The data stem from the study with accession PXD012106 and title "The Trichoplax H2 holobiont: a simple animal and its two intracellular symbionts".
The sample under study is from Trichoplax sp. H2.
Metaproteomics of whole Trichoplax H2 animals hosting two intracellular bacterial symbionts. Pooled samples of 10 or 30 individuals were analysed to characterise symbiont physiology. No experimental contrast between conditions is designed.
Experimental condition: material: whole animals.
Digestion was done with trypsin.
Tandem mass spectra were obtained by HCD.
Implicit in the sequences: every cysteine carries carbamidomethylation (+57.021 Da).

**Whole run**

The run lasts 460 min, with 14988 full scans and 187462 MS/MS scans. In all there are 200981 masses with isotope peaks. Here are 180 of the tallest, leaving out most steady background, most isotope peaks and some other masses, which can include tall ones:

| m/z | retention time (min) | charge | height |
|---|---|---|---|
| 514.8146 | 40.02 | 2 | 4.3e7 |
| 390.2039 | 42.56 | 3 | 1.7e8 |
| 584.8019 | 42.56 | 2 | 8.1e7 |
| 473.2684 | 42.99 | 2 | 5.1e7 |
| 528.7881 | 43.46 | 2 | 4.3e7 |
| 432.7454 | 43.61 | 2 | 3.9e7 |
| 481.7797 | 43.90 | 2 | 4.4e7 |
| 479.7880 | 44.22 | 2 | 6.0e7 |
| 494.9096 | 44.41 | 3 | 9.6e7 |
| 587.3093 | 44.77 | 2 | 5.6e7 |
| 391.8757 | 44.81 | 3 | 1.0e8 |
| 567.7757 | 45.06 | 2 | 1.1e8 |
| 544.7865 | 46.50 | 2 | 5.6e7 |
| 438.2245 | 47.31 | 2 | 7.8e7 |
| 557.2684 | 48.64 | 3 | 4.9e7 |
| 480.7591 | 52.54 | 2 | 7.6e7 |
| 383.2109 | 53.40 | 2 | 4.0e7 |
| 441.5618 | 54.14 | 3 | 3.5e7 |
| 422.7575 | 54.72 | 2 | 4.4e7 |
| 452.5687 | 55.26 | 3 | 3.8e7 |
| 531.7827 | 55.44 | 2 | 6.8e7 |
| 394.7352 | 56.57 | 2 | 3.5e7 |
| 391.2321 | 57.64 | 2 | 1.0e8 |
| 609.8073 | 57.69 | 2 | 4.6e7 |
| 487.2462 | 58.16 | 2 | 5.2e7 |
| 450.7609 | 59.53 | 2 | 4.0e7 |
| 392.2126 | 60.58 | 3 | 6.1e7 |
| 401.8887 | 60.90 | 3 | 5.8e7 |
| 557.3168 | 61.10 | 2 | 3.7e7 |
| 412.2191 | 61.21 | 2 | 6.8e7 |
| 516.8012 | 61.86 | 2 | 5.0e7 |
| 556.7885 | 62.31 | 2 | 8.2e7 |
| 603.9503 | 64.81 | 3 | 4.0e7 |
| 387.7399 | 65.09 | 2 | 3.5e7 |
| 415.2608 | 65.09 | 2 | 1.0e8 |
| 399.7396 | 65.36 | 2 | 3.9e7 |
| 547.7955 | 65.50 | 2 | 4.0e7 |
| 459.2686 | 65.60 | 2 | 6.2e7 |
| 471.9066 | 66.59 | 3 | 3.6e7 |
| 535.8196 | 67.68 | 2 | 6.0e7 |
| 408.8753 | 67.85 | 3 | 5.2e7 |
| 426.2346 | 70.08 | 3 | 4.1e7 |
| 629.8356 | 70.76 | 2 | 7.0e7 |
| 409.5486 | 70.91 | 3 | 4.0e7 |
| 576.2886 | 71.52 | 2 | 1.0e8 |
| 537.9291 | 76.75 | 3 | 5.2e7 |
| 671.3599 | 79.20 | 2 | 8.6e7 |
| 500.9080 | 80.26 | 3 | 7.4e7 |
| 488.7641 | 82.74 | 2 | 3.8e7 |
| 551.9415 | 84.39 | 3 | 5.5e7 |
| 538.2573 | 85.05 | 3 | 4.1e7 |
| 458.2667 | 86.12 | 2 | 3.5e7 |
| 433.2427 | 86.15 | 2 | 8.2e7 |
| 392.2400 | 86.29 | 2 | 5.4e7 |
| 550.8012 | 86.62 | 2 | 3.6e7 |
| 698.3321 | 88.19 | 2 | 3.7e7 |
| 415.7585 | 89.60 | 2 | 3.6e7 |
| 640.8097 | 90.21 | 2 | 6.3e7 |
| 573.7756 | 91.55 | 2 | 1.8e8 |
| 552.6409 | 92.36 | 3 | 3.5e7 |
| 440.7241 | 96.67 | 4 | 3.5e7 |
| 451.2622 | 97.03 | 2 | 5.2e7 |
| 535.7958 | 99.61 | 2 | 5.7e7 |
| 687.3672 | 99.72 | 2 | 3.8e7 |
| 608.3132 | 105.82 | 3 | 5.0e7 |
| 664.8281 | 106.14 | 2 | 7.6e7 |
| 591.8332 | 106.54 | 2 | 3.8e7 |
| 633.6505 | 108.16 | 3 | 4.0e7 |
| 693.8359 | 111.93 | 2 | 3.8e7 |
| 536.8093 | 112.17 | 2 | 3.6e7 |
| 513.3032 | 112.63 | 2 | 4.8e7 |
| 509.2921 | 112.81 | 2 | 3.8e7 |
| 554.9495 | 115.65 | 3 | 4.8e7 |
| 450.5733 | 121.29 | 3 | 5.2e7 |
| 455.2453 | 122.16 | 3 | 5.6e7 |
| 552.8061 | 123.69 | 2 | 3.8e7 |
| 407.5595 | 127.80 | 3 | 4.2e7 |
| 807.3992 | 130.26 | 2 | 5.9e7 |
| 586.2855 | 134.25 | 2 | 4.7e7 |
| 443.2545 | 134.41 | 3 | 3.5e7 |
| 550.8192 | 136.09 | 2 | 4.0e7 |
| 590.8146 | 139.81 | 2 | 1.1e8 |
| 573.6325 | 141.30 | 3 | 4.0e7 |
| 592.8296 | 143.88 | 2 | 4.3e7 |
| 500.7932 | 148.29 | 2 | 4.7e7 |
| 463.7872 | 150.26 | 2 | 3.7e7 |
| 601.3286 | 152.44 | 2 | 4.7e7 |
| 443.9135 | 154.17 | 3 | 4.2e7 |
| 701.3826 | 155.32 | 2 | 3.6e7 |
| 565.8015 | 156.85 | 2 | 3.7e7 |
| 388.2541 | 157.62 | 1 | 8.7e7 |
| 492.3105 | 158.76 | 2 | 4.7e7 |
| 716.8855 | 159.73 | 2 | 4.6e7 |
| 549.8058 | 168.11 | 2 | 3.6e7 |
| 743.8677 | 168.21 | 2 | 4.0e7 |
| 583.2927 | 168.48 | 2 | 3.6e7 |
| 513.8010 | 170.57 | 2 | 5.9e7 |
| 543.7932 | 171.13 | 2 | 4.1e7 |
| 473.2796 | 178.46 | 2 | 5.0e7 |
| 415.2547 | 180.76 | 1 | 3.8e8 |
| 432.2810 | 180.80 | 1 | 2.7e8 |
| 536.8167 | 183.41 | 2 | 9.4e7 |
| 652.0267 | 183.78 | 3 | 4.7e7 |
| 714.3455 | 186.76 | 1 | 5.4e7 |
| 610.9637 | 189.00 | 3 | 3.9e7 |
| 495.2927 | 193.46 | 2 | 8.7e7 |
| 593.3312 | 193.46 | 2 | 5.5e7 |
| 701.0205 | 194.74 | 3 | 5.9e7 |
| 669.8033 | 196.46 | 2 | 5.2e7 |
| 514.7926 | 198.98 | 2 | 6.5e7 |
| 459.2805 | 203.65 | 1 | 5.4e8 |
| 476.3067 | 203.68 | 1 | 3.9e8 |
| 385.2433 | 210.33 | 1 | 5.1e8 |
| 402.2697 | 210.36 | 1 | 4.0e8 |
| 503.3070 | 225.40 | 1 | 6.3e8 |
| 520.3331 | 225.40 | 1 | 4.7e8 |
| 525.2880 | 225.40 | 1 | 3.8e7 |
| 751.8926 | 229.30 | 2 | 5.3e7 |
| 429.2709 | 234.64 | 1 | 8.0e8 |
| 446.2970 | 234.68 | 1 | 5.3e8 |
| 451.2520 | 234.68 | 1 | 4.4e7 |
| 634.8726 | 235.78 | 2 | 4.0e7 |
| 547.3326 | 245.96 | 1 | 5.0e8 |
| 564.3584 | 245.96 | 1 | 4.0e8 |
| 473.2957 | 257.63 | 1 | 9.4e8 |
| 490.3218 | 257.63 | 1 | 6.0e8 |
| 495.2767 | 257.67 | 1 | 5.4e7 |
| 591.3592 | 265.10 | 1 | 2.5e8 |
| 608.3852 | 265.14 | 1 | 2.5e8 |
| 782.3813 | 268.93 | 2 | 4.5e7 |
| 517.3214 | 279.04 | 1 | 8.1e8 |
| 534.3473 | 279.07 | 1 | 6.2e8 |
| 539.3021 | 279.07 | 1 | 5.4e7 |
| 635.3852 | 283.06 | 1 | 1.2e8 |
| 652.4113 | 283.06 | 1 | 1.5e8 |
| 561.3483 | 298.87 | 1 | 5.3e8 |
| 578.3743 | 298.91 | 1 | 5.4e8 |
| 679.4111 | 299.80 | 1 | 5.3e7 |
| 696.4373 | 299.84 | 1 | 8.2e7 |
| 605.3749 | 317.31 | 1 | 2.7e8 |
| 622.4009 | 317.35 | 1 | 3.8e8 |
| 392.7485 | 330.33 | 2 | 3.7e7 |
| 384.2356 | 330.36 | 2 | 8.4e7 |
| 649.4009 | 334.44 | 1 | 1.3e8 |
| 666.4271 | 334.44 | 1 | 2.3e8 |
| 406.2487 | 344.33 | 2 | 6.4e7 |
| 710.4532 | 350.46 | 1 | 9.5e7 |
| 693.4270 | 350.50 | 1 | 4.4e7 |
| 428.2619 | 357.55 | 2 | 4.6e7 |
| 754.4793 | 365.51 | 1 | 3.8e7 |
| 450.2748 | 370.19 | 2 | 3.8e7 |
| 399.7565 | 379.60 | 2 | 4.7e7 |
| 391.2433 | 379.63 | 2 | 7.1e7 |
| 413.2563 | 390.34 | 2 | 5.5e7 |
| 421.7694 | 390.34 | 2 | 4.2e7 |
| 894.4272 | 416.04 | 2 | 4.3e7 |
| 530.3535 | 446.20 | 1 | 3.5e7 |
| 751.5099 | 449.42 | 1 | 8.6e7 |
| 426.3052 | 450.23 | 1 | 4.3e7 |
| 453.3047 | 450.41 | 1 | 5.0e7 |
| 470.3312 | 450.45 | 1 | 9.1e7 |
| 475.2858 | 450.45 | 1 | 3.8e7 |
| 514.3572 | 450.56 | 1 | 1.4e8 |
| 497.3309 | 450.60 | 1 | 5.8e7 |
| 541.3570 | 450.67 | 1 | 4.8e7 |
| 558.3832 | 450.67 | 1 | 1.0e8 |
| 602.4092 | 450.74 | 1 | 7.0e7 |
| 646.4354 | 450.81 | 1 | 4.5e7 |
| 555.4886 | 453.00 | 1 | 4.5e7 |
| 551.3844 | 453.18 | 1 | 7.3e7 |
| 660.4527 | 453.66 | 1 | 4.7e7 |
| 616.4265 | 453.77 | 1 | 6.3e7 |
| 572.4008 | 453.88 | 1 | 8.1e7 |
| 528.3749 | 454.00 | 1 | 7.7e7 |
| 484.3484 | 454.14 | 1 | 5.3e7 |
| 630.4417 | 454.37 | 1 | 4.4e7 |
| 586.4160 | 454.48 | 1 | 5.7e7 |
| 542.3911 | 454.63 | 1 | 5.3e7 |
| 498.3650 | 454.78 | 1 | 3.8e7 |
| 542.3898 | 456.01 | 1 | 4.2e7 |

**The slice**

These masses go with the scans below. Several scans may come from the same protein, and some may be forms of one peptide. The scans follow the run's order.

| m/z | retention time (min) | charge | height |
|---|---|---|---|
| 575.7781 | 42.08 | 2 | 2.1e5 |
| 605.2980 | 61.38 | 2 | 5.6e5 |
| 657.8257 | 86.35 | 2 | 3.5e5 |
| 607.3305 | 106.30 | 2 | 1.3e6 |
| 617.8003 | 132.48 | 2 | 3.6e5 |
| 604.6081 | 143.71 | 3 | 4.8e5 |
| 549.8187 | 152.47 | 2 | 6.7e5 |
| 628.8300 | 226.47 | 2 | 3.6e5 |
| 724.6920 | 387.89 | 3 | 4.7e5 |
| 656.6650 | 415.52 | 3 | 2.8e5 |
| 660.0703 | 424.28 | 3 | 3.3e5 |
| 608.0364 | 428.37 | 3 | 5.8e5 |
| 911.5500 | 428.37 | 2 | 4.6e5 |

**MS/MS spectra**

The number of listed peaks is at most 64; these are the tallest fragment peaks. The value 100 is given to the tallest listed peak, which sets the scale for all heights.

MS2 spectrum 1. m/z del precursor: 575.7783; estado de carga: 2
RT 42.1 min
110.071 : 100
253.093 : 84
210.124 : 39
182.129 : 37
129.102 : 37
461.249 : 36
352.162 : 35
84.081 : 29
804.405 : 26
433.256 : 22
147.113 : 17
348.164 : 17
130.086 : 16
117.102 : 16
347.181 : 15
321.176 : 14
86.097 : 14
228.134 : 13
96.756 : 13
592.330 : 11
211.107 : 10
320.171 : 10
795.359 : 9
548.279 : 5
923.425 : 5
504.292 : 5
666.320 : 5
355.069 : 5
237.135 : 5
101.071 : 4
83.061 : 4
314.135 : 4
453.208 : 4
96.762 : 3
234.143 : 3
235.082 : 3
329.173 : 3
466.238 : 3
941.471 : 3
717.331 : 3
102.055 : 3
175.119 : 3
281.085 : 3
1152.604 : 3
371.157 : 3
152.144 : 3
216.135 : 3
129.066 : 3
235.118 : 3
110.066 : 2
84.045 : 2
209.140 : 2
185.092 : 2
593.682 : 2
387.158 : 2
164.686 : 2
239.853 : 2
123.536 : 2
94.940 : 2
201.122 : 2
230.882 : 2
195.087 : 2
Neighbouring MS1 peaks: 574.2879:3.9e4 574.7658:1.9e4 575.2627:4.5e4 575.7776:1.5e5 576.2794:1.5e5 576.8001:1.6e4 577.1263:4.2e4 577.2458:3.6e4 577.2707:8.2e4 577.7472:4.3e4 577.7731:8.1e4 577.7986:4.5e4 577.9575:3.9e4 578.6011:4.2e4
Candidate sequences:
1. VQQEAEQYR (probable, 90%)
Source protein: Protein PTHB1 (TRIADDRAFT_22294, B3RRG2, Trichoplax adhaerens)
Fragment ions: y1 175.119, y3 466.238, y5 666.320, y6 795.359, y7 923.425, b2 228.134, y2-H2O 320.171, y7-H2O++ 453.208, b2-H2O 210.124, b2-NH3 211.107, immonium E-H2O 84.045, immonium Q 101.071, immonium E 102.055

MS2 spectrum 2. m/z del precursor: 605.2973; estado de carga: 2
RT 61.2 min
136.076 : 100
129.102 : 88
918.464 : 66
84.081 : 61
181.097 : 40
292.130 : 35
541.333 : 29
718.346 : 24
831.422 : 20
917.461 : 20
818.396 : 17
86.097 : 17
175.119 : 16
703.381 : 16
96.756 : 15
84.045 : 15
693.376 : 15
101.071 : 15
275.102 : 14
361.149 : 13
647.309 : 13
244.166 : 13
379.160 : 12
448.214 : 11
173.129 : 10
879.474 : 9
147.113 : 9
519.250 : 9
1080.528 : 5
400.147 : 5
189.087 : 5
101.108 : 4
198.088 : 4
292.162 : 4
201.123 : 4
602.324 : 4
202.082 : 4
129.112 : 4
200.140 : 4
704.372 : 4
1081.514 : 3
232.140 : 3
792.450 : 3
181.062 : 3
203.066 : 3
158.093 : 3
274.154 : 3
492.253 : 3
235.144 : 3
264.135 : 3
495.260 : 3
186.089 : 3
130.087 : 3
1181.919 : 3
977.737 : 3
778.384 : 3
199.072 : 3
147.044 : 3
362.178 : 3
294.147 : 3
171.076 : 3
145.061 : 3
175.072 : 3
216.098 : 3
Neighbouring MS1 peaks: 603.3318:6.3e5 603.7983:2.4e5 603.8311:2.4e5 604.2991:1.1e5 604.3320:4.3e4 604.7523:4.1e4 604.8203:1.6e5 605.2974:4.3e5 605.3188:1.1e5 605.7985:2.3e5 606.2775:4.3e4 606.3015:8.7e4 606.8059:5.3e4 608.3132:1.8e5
Candidate sequences:
1. YQSLAQASEGR (confident, 99%)
Source protein: Protein PTHB1 (TRIADDRAFT_22294, B3RRG2, Trichoplax adhaerens)
Fragment ions: y1 175.119, y2 232.140, y4 448.214, y5 519.250, y6 647.309, y7 718.346, y8 831.422, y9 918.464, b2 292.130, b3 379.160, y1-NH3 158.093, b2-NH3 275.102, b3-H2O 361.149, a2 264.135, internal SL-CO 173.129, internal QS-H2O 198.088, internal SL 201.123, internal QS 216.098, immonium E-H2O 84.045, immonium L/I 86.097, immonium Q 101.071, immonium R 129.112, immonium Y 136.076
Looks chimeric with: KYVDTGAGLER (2+, m/z 604.82): b2 292.162, y6 602.324, y8 818.396, y9 917.461, y10 1080.528

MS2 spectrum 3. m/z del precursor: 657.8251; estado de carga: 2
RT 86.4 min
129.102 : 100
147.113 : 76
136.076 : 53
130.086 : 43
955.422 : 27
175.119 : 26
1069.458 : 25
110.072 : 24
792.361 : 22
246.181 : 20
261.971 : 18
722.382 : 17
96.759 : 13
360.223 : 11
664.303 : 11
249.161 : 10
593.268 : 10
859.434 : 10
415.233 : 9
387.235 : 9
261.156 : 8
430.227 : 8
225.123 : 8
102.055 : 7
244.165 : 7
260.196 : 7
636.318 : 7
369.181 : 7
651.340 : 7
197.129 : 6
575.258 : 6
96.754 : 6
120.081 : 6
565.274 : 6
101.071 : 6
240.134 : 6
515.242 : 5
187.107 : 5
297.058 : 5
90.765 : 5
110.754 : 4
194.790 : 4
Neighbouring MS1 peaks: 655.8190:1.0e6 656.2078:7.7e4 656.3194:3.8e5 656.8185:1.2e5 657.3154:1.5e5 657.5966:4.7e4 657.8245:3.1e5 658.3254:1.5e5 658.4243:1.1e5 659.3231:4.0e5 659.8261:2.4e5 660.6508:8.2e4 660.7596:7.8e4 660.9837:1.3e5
Candidate sequences:
1. (-17.03)-QLGSSHAQYNVK (confident, 99%)
Source protein: Globin domain-containing protein (TRIADDRAFT_59832, B3S6K0, Trichoplax adhaerens)
Fragment ions: y1 147.113, y2 246.181, y3 360.223, y5 651.340, y6 722.382, y7 859.434, y7++ 430.227, b2 225.123, b4 369.181, b6 593.268, b7 664.303, b8 792.361, b9 955.422, b10 1069.458, y1-H2O 129.102, y1-NH3 130.086, b6-H2O 575.258, a2 197.129, a6 565.274, immonium Q 101.071, immonium H 110.072, immonium Y 136.076

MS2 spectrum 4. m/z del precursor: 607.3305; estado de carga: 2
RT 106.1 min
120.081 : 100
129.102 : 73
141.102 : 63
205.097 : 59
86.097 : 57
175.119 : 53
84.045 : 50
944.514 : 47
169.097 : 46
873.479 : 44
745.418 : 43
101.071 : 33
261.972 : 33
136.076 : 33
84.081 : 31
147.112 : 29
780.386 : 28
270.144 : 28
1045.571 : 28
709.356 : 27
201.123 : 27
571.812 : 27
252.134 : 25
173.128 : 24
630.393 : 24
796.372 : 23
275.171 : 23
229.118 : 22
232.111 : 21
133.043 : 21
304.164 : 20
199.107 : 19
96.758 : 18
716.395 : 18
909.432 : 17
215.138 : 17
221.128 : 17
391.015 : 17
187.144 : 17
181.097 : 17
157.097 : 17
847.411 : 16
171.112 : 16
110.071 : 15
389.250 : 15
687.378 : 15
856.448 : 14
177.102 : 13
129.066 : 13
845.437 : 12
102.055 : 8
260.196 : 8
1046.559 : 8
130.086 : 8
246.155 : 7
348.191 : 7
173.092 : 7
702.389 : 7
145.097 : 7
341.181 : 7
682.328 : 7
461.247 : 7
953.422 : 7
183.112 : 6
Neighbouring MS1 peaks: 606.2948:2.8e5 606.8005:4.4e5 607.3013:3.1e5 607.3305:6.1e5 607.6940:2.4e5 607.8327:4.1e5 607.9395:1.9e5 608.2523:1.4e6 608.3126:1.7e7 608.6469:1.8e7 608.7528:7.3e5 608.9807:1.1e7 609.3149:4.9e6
Candidate sequences:
1. APTAQDLQTIR (confident, 99%)
Source protein: Globin domain-containing protein (TRIADDRAFT_59832, B3S6K0, Trichoplax adhaerens)
Fragment ions: y1 175.119, y3 389.250, y5 630.393, y6 745.418, y7 873.479, y8 944.514, y9 1045.571, y10++ 571.812, b2 169.097, b3 270.144, b4 341.181, y7-NH3 856.448, b3-H2O 252.134, b9-NH3 909.432, a2 141.102, immonium Q-NH3 84.045, immonium L/I 86.097, immonium Q 101.071

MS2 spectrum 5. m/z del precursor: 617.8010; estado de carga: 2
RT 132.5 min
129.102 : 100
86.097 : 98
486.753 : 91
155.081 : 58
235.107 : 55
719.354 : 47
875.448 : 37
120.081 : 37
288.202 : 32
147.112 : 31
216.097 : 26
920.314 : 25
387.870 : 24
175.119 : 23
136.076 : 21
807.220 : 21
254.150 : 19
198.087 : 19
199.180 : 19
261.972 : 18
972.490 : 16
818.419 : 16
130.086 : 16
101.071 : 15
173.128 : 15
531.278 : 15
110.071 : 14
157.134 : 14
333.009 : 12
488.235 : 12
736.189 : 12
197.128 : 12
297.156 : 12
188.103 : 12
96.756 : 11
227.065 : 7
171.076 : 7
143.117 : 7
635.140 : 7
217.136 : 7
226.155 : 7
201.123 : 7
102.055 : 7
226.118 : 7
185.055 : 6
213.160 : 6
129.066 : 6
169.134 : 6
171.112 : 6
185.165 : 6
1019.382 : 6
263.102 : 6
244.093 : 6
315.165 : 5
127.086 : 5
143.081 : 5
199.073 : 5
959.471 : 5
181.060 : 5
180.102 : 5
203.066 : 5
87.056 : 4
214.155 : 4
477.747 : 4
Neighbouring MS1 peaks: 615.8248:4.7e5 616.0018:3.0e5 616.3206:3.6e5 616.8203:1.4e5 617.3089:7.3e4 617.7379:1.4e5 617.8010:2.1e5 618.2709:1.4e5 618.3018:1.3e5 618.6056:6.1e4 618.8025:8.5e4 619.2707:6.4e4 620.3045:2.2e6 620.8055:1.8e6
Candidate sequences: none found

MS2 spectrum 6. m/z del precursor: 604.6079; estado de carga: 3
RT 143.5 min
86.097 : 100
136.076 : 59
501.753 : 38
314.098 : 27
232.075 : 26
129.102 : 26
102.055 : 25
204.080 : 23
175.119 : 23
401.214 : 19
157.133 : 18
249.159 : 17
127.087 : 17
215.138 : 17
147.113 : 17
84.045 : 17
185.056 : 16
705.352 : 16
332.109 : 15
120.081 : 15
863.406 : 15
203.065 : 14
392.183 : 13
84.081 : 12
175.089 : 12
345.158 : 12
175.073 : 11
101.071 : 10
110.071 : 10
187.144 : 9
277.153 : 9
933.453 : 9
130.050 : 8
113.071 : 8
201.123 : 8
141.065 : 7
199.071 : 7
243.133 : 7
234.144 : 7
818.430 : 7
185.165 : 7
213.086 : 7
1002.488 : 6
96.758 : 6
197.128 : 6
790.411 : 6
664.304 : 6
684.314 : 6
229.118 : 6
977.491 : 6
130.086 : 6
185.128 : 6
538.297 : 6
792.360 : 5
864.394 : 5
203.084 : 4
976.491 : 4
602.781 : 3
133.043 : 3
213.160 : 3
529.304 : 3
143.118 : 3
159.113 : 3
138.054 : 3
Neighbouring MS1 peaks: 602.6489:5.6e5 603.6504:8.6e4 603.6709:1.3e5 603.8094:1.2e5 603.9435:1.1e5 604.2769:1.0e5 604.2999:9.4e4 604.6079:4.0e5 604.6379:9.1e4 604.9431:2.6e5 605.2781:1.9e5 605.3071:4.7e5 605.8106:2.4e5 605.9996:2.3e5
Candidate sequences:
1. DSELYSDPDNFKPER (confident, 99%)
Source protein: Cytochrome P450 (TRIADDRAFT_56947, B3RX03, Trichoplax adhaerens)
Fragment ions: y1 175.119, y3 401.214, y4 529.304, y6 790.411, y8 1002.488, y8++ 501.753, y10++ 602.781, y11++ 684.314, b2 203.065, b3 332.109, b2-H2O 185.056, b3-H2O 314.098, a2 175.073, internal DP 213.086, internal EL-CO 215.138, internal EL 243.133, internal LY-CO 249.159, internal LY 277.153, immonium E-H2O 84.045, immonium K-NH3 84.081, immonium L/I 86.097, immonium E 102.055, immonium F 120.081, immonium Y 136.076

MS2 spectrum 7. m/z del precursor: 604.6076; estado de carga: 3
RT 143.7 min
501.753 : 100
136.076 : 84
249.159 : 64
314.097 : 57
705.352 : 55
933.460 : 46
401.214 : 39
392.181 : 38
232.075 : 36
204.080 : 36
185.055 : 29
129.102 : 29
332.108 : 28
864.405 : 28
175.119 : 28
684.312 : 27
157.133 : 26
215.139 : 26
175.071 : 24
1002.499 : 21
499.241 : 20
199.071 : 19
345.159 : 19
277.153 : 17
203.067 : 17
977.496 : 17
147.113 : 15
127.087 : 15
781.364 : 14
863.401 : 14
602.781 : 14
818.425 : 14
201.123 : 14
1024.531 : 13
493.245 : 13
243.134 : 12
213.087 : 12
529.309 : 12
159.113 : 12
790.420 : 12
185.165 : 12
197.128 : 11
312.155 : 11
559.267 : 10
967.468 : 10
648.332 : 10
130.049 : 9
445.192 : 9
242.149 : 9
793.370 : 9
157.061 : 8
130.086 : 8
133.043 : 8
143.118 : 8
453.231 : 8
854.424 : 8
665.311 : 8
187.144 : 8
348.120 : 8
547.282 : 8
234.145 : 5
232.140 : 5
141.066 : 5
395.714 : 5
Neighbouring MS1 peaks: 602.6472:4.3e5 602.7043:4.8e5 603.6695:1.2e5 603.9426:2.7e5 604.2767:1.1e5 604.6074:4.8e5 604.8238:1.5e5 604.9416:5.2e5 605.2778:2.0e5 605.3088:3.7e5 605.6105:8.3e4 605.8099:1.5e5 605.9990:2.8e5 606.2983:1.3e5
Same precursor as scan 6 and at about the same time. The peaks in common include scan 6's y1, y3, y4, y6, y8, y8++, y10++ and y11++.
Candidate sequences:
1. DSELYSDPDNFKPER (confident, 99%)
Source protein: Cytochrome P450 (TRIADDRAFT_56947, B3RX03, Trichoplax adhaerens)
Fragment ions: y1 175.119, y3 401.214, y4 529.309, y6 790.420, y6++ 395.714, y7++ 453.231, y8 1002.499, y8++ 501.753, y9++ 559.267, y10++ 602.781, y11++ 684.312, b2 203.067, b3 332.108, b4 445.192, y8-NH3++ 493.245, b2-H2O 185.055, b3-H2O 314.097, a2 175.071, internal DP 213.087, internal EL-CO 215.139, internal EL 243.134, immonium Y 136.076
Looks chimeric with: LYDIGTSVEGR (2+, m/z 605.31): y2 232.140, b2 277.153, b3 392.181, y5 547.282, y6 648.332, y7 705.352, y9 933.460

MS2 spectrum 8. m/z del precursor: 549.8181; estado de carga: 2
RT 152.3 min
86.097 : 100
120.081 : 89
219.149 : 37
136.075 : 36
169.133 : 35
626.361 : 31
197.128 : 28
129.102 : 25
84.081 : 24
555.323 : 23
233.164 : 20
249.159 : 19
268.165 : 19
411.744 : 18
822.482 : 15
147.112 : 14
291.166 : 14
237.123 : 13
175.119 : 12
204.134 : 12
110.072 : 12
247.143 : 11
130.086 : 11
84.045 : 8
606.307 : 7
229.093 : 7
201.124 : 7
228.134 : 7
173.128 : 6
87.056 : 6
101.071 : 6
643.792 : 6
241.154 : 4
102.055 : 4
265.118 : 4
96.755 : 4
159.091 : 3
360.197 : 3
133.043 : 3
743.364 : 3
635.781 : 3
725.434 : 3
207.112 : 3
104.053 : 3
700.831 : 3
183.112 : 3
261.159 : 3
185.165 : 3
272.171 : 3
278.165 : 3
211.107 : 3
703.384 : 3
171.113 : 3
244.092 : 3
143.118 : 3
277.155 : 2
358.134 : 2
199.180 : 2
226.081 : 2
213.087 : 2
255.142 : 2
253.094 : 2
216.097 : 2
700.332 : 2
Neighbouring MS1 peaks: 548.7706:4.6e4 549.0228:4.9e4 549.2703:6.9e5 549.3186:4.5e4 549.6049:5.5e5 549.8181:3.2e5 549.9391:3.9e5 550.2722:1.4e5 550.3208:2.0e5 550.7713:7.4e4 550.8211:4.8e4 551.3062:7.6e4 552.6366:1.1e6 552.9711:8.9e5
Candidate sequences:
1. LYPVAPSVPR (confident, 99%)
Source protein: Cytochrome P450 (TRIADDRAFT_56947, B3RX03, Trichoplax adhaerens)
Fragment ions: y1 175.119, y2 272.171, y5 555.323, y5++ 278.165, y6 626.361, y7 725.434, y8 822.482, y8++ 411.744, b2 277.155, y2-NH3 255.142, a2 249.159, internal PVA 268.165, immonium L/I 86.097, immonium Y 136.075

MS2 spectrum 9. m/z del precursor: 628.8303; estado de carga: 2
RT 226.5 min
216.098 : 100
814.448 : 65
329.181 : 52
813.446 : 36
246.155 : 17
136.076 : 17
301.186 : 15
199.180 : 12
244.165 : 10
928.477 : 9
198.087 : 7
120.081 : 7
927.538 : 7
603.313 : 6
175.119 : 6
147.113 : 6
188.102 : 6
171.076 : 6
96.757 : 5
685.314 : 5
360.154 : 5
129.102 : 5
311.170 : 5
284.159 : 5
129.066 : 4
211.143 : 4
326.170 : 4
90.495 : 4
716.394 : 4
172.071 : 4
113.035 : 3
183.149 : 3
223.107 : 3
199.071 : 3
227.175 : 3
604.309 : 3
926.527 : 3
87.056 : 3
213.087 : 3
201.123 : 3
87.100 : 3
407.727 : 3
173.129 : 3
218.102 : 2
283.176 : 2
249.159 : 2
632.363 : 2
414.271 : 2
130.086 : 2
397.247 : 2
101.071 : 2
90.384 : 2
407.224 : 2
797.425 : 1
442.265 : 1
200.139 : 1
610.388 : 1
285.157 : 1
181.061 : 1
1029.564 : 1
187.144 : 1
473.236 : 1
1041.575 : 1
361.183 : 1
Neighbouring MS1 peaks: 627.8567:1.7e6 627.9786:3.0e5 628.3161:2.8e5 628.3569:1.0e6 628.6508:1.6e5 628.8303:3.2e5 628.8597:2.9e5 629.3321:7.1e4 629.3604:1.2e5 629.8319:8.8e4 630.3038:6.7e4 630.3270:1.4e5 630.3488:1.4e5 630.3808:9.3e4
Candidate sequences:
1. NTLDPIPFDPK (possible, 50%)
2. NTLPDIPFDPK (unlikely, 25%)
3. anything else (unlikely, 25%)
Fragment ions for the first candidate: y1 147.113, y2 244.165, y5 603.313, y6 716.394, y7 813.446, y7++ 407.224, y8 928.477, b2 216.098, b3 329.181, y1-H2O 129.102, y1-NH3 130.086, b2-H2O 198.087, b2-NH3 199.071, b3-H2O 311.170, a1 87.056, a2 188.102, a3 301.186, internal PI-CO 183.149, internal PI 211.143, internal DP 213.087, internal LDP 326.170, internal PFD 360.154, internal IPFD 473.236, immonium F 120.081

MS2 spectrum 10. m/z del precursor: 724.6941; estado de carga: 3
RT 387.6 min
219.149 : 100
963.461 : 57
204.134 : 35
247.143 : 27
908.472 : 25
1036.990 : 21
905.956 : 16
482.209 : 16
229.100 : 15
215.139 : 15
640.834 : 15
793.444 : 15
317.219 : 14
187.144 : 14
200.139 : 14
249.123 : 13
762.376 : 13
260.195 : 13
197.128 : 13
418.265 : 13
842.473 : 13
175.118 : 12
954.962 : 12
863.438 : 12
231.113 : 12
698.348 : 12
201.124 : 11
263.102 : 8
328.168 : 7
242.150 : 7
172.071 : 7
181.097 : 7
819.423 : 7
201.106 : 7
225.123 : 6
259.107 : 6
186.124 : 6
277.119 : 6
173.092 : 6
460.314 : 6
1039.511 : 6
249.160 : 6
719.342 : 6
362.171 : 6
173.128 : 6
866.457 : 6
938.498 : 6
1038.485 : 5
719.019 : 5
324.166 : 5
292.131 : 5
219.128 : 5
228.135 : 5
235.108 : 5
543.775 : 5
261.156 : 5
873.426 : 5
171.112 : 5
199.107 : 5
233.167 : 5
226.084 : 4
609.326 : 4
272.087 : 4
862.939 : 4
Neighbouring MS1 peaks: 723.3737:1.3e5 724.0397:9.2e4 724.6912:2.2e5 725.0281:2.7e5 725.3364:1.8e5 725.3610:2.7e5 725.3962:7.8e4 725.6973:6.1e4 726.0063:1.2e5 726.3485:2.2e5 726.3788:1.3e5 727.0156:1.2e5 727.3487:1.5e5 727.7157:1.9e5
Candidate sequences:
1. VFDSSLQDGREPFEFTLGK (confident, 99%)
Source protein: peptidylprolyl isomerase (TRIADDRAFT_8123, B3RUW5, Trichoplax adhaerens)
Fragment ions: y2 204.134, y3 317.219, y4 418.265, y8 938.498, y11++ 640.834, y12++ 698.348, y13++ 762.376, y16++ 905.956, y17++ 963.461, y18++ 1036.990, b2 247.143, b3 362.171, y2-H2O 186.124, y4-NH3++ 201.124, a2 219.149, parent-NH3+++ 719.019, internal LG 171.112, internal TL-CO 187.144, internal TL-H2O 197.128, internal TL 215.139, internal FT-H2O 231.113, internal FD-CO 235.108, internal LQ 242.150, internal FT 249.123, internal FE-H2O 259.107, internal FD 263.102, internal FE 277.119

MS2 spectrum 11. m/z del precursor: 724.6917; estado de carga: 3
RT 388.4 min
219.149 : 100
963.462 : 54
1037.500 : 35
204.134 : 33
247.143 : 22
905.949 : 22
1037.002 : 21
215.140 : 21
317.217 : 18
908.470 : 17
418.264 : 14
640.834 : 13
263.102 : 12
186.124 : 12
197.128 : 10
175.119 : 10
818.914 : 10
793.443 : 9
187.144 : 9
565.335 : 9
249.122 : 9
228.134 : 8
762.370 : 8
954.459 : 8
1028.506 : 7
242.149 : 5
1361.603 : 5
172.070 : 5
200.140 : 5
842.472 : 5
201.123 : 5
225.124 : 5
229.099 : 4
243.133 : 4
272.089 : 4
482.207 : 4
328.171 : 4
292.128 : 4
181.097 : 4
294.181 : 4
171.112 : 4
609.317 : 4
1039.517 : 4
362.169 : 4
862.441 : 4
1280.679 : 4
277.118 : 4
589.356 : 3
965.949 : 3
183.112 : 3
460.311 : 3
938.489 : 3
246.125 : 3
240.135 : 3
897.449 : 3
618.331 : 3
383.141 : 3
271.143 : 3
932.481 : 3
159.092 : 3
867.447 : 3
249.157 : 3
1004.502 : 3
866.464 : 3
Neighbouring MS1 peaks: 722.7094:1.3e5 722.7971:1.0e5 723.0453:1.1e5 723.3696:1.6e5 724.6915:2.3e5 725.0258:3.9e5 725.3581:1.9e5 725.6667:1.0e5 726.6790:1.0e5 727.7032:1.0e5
The same precursor as scan 10. Shared peaks include scan 10's y3, y4, y8, y11++, y13++, y16++, y17++ and y18++.
Candidate sequences:
1. VFDSSLQDGREPFEFTLGK (confident, 99%)
Source protein: peptidylprolyl isomerase (TRIADDRAFT_8123, B3RUW5, Trichoplax adhaerens)
Fragment ions: y2 204.134, y3 317.217, y4 418.264, y5 565.335, y8 938.489, y11 1280.679, y11++ 640.834, y13++ 762.370, y14++ 818.914, y15++ 862.441, y16++ 905.949, y17++ 963.462, y18++ 1037.002, b2 247.143, b3 362.169, y2-H2O 186.124, y4-NH3++ 201.123, y16-NH3++ 897.449, y17-H2O++ 954.459, a2 219.149, internal LG 171.112, internal TL-CO 187.144, internal TL-H2O 197.128, internal TL 215.140, internal LQ 242.149, internal FT 249.122, internal FD 263.102, internal FE 277.118, y18++ isotope 1037.500

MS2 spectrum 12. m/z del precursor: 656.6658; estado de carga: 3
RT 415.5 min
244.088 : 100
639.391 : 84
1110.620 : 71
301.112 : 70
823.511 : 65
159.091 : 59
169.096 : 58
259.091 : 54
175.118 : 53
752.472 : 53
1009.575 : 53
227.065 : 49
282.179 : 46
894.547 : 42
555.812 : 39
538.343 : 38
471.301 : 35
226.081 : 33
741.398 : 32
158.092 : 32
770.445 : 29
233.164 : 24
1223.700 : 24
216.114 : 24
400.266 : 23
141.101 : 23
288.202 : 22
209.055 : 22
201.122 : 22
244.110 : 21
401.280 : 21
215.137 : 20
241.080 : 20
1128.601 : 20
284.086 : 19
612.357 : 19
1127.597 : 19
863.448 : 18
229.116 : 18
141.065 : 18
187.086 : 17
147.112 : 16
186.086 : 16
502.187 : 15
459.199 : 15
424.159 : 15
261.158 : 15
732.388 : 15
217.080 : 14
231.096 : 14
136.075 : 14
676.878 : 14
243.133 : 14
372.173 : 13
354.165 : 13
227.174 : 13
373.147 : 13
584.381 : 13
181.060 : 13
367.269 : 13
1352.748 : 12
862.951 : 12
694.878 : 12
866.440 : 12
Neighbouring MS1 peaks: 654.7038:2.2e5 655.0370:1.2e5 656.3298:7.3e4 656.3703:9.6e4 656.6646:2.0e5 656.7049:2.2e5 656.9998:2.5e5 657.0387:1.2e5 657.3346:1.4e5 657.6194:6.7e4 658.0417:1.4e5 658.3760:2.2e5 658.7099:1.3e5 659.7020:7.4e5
Candidate sequences:
1. DQGWEELTDAAITHLLR (confident, 99%)
Source protein: Protein PTHB1 (TRIADDRAFT_22294, B3RRG2, Trichoplax adhaerens)
Fragment ions: y1 175.118, y2 288.202, y3 401.280, y4 538.343, y5 639.391, y6 752.472, y7 823.511, y8 894.547, y9 1009.575, y10 1110.620, y10++ 555.812, y11 1223.700, y11++ 612.357, y12 1352.748, y12++ 676.878, y13++ 741.398, y15++ 862.951, b3 301.112, y1-NH3 158.092, y13-H2O++ 732.388, b2-H2O 226.081, b2-NH3 227.065, b3-NH3 284.086, internal QG 186.086, internal LT 215.137, internal TD 217.080, internal LL 227.174, internal EE-CO 231.096, internal EE-H2O 241.080, internal EL 243.133, internal EE 259.091, internal EEL-H2O 354.165, internal EEL 372.173, internal GWE 373.147, internal GWEE 502.187, immonium W 159.091, y15++ isotope 863.448

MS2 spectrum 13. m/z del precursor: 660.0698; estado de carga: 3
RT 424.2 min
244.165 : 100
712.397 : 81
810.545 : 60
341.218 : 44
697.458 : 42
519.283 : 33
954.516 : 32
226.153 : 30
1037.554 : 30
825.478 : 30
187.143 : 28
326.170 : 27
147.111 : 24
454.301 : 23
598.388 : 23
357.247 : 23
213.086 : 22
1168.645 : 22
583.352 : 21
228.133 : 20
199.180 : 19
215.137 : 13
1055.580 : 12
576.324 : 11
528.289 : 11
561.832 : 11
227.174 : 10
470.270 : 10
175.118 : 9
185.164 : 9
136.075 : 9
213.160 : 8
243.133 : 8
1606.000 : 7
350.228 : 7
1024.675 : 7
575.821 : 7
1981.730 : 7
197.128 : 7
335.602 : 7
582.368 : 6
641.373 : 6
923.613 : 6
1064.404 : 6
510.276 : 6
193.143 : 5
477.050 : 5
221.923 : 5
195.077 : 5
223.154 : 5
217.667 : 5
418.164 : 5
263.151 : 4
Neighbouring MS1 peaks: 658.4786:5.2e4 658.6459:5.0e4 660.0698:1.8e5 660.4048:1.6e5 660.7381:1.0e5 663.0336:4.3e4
Candidate sequences:
1. RIAELELETLLVQLLPK (confident, 99%)
Source protein: Cytochrome P450 (TRIADDRAFT_56947, B3RX03, Trichoplax adhaerens)
Fragment ions: y1 147.111, y2 244.165, y3 357.247, y5 598.388, y6 697.458, y7 810.545, y8 923.613, y9 1024.675, b4 470.270, b5 583.352, b6 712.397, b7 825.478, b8 954.516, b9 1055.580, b9++ 528.289, b10 1168.645, b11++ 641.373, y2-H2O 226.153, b9-H2O 1037.554, b9-H2O++ 519.283, b10-H2O++ 575.821, b10-NH3++ 576.324, internal LV-CO 185.164, internal TL-CO 187.143, internal TL-H2O 197.128, internal LL-CO 199.180, internal LV 213.160, internal TL 215.137, internal LL 227.174, internal VQ 228.133, internal EL 243.133, internal LVQ 341.218, internal LLVQ 454.301

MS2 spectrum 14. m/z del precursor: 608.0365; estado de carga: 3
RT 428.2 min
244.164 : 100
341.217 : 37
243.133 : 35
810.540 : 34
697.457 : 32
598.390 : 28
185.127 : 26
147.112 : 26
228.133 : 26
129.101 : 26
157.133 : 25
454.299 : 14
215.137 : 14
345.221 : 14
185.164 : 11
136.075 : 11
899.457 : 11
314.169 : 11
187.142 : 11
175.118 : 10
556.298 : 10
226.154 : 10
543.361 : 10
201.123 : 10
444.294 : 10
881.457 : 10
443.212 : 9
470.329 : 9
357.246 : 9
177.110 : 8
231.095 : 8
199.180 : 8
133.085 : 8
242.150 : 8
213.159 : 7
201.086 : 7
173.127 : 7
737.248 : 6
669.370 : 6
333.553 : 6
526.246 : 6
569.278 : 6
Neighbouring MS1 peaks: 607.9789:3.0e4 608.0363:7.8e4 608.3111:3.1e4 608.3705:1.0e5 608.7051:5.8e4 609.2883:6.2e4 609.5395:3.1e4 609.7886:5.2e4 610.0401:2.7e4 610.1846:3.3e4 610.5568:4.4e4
Against scan 13, the neutral mass is about 156.10 Da lighter. The peaks in common include that scan's y1, y2, y3, y5, y6 and y7. Moved by the same mass: that scan's b4 to 314.169 (b3 here), b6 to 556.298 (b5 here), b7 to 669.370 (b6 here).
Candidate sequences:
1. IAELELETLLVQLLPK (confident, 99%)
Source protein: Cytochrome P450 (TRIADDRAFT_56947, B3RX03, Trichoplax adhaerens)
Fragment ions: y1 147.112, y2 244.164, y3 357.246, y4 470.329, y5 598.390, y6 697.457, y7 810.540, b2 185.127, b3 314.169, b5 556.298, b6 669.370, b8 899.457, y1-H2O 129.101, y2-H2O 226.154, b8-H2O 881.457, a2 157.133, internal LV-CO 185.164, internal TL-CO 187.142, internal AE 201.086, internal LV 213.159, internal TL 215.137, internal VQ 228.133, internal ET 231.095, internal QL 242.150, internal EL 243.133, internal LVQ 341.217, internal AELE 443.212, internal LLVQ 454.299

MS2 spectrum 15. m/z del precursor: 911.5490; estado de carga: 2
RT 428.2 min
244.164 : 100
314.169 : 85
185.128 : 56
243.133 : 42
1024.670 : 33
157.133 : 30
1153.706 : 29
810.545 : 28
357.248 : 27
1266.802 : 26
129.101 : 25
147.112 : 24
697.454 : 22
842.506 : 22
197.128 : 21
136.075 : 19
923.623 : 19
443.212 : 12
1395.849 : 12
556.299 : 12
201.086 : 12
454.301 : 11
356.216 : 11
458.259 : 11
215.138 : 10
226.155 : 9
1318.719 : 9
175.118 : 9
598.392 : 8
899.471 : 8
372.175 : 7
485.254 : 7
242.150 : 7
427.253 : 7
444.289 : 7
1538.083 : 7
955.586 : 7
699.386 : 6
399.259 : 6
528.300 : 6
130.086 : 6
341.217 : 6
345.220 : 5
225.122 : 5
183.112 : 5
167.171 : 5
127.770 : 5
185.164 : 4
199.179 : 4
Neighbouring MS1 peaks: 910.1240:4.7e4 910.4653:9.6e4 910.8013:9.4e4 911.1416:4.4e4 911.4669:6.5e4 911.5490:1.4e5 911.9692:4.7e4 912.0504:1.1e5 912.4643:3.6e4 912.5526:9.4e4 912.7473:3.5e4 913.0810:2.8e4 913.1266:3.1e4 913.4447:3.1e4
Same neutral mass as scan 14, in a different charge state and at about the same time. Recurring here: scan 14's b5, b8, y1, y2, y3, y5, y6 and y7.
Candidate sequences:
1. IAELELETLLVQLLPK (confident, 99%)
Source protein: Cytochrome P450 (TRIADDRAFT_56947, B3RX03, Trichoplax adhaerens)
Fragment ions: y1 147.112, y2 244.164, y3 357.248, y5 598.392, y6 697.454, y7 810.545, y8 923.623, y9 1024.670, y10 1153.706, y11 1266.802, y12 1395.849, b2 185.128, b3 314.169, b4 427.253, b5 556.299, b8 899.471, y1-H2O 129.101, y1-NH3 130.086, y2-H2O 226.155, a2 157.133, a4 399.259, a5 528.300, internal TL-H2O 197.128, internal AE 201.086, internal TL 215.138, internal EL-H2O 225.122, internal QL 242.150, internal EL 243.133, internal LVQ 341.217, internal LEL 356.216, internal ELE 372.175, internal AELE 443.212, internal LLVQ 454.301, internal ELEL 485.254

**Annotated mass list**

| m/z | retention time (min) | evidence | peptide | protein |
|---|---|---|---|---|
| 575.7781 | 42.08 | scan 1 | VQQEAEQYR | Protein PTHB1 (B3RRG2) |
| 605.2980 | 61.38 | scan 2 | YQSLAQASEGR | Protein PTHB1 (B3RRG2) |
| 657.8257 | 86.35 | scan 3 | (-17.03)-QLGSSHAQYNVK | Globin domain-containing protein (B3S6K0) |
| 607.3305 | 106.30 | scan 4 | APTAQDLQTIR | Globin domain-containing protein (B3S6K0) |
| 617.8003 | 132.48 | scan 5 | unknown | - |
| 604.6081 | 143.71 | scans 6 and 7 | DSELYSDPDNFKPER | Cytochrome P450 (B3RX03) |
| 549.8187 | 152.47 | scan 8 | LYPVAPSVPR | Cytochrome P450 (B3RX03) |
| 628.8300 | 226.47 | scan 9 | NTLDPIPFDPK (only a guess) | - |
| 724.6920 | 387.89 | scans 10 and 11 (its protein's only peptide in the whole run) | VFDSSLQDGREPFEFTLGK | peptidylprolyl isomerase (B3RUW5) (rests on one peptide) |
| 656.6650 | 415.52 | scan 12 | DQGWEELTDAAITHLLR | Protein PTHB1 (B3RRG2) |
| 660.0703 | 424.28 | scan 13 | RIAELELETLLVQLLPK | Cytochrome P450 (B3RX03) |
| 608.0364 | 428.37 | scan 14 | IAELELETLLVQLLPK | Cytochrome P450 (B3RX03) |
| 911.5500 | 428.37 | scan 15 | IAELELETLLVQLLPK | Cytochrome P450 (B3RX03) |

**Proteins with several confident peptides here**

- Scans 1, 2 and 12: 3 peptides of Protein PTHB1 (TRIADDRAFT_22294, B3RRG2, Trichoplax adhaerens). These scans cover residues 203-213, 656-664 and 755-771 of its 854 residues.
- Scans 3 and 4: 2 peptides of Globin domain-containing protein (TRIADDRAFT_59832, B3S6K0, Trichoplax adhaerens). These scans cover residues 2-12 and 91-102 of its 115 residues.
- Scans 6, 7, 8, 13, 14 and 15: 4 peptides of Cytochrome P450 (TRIADDRAFT_56947, B3RX03, Trichoplax adhaerens). These scans cover residues 376-385, 414-428 and 456-472 of its 505 residues.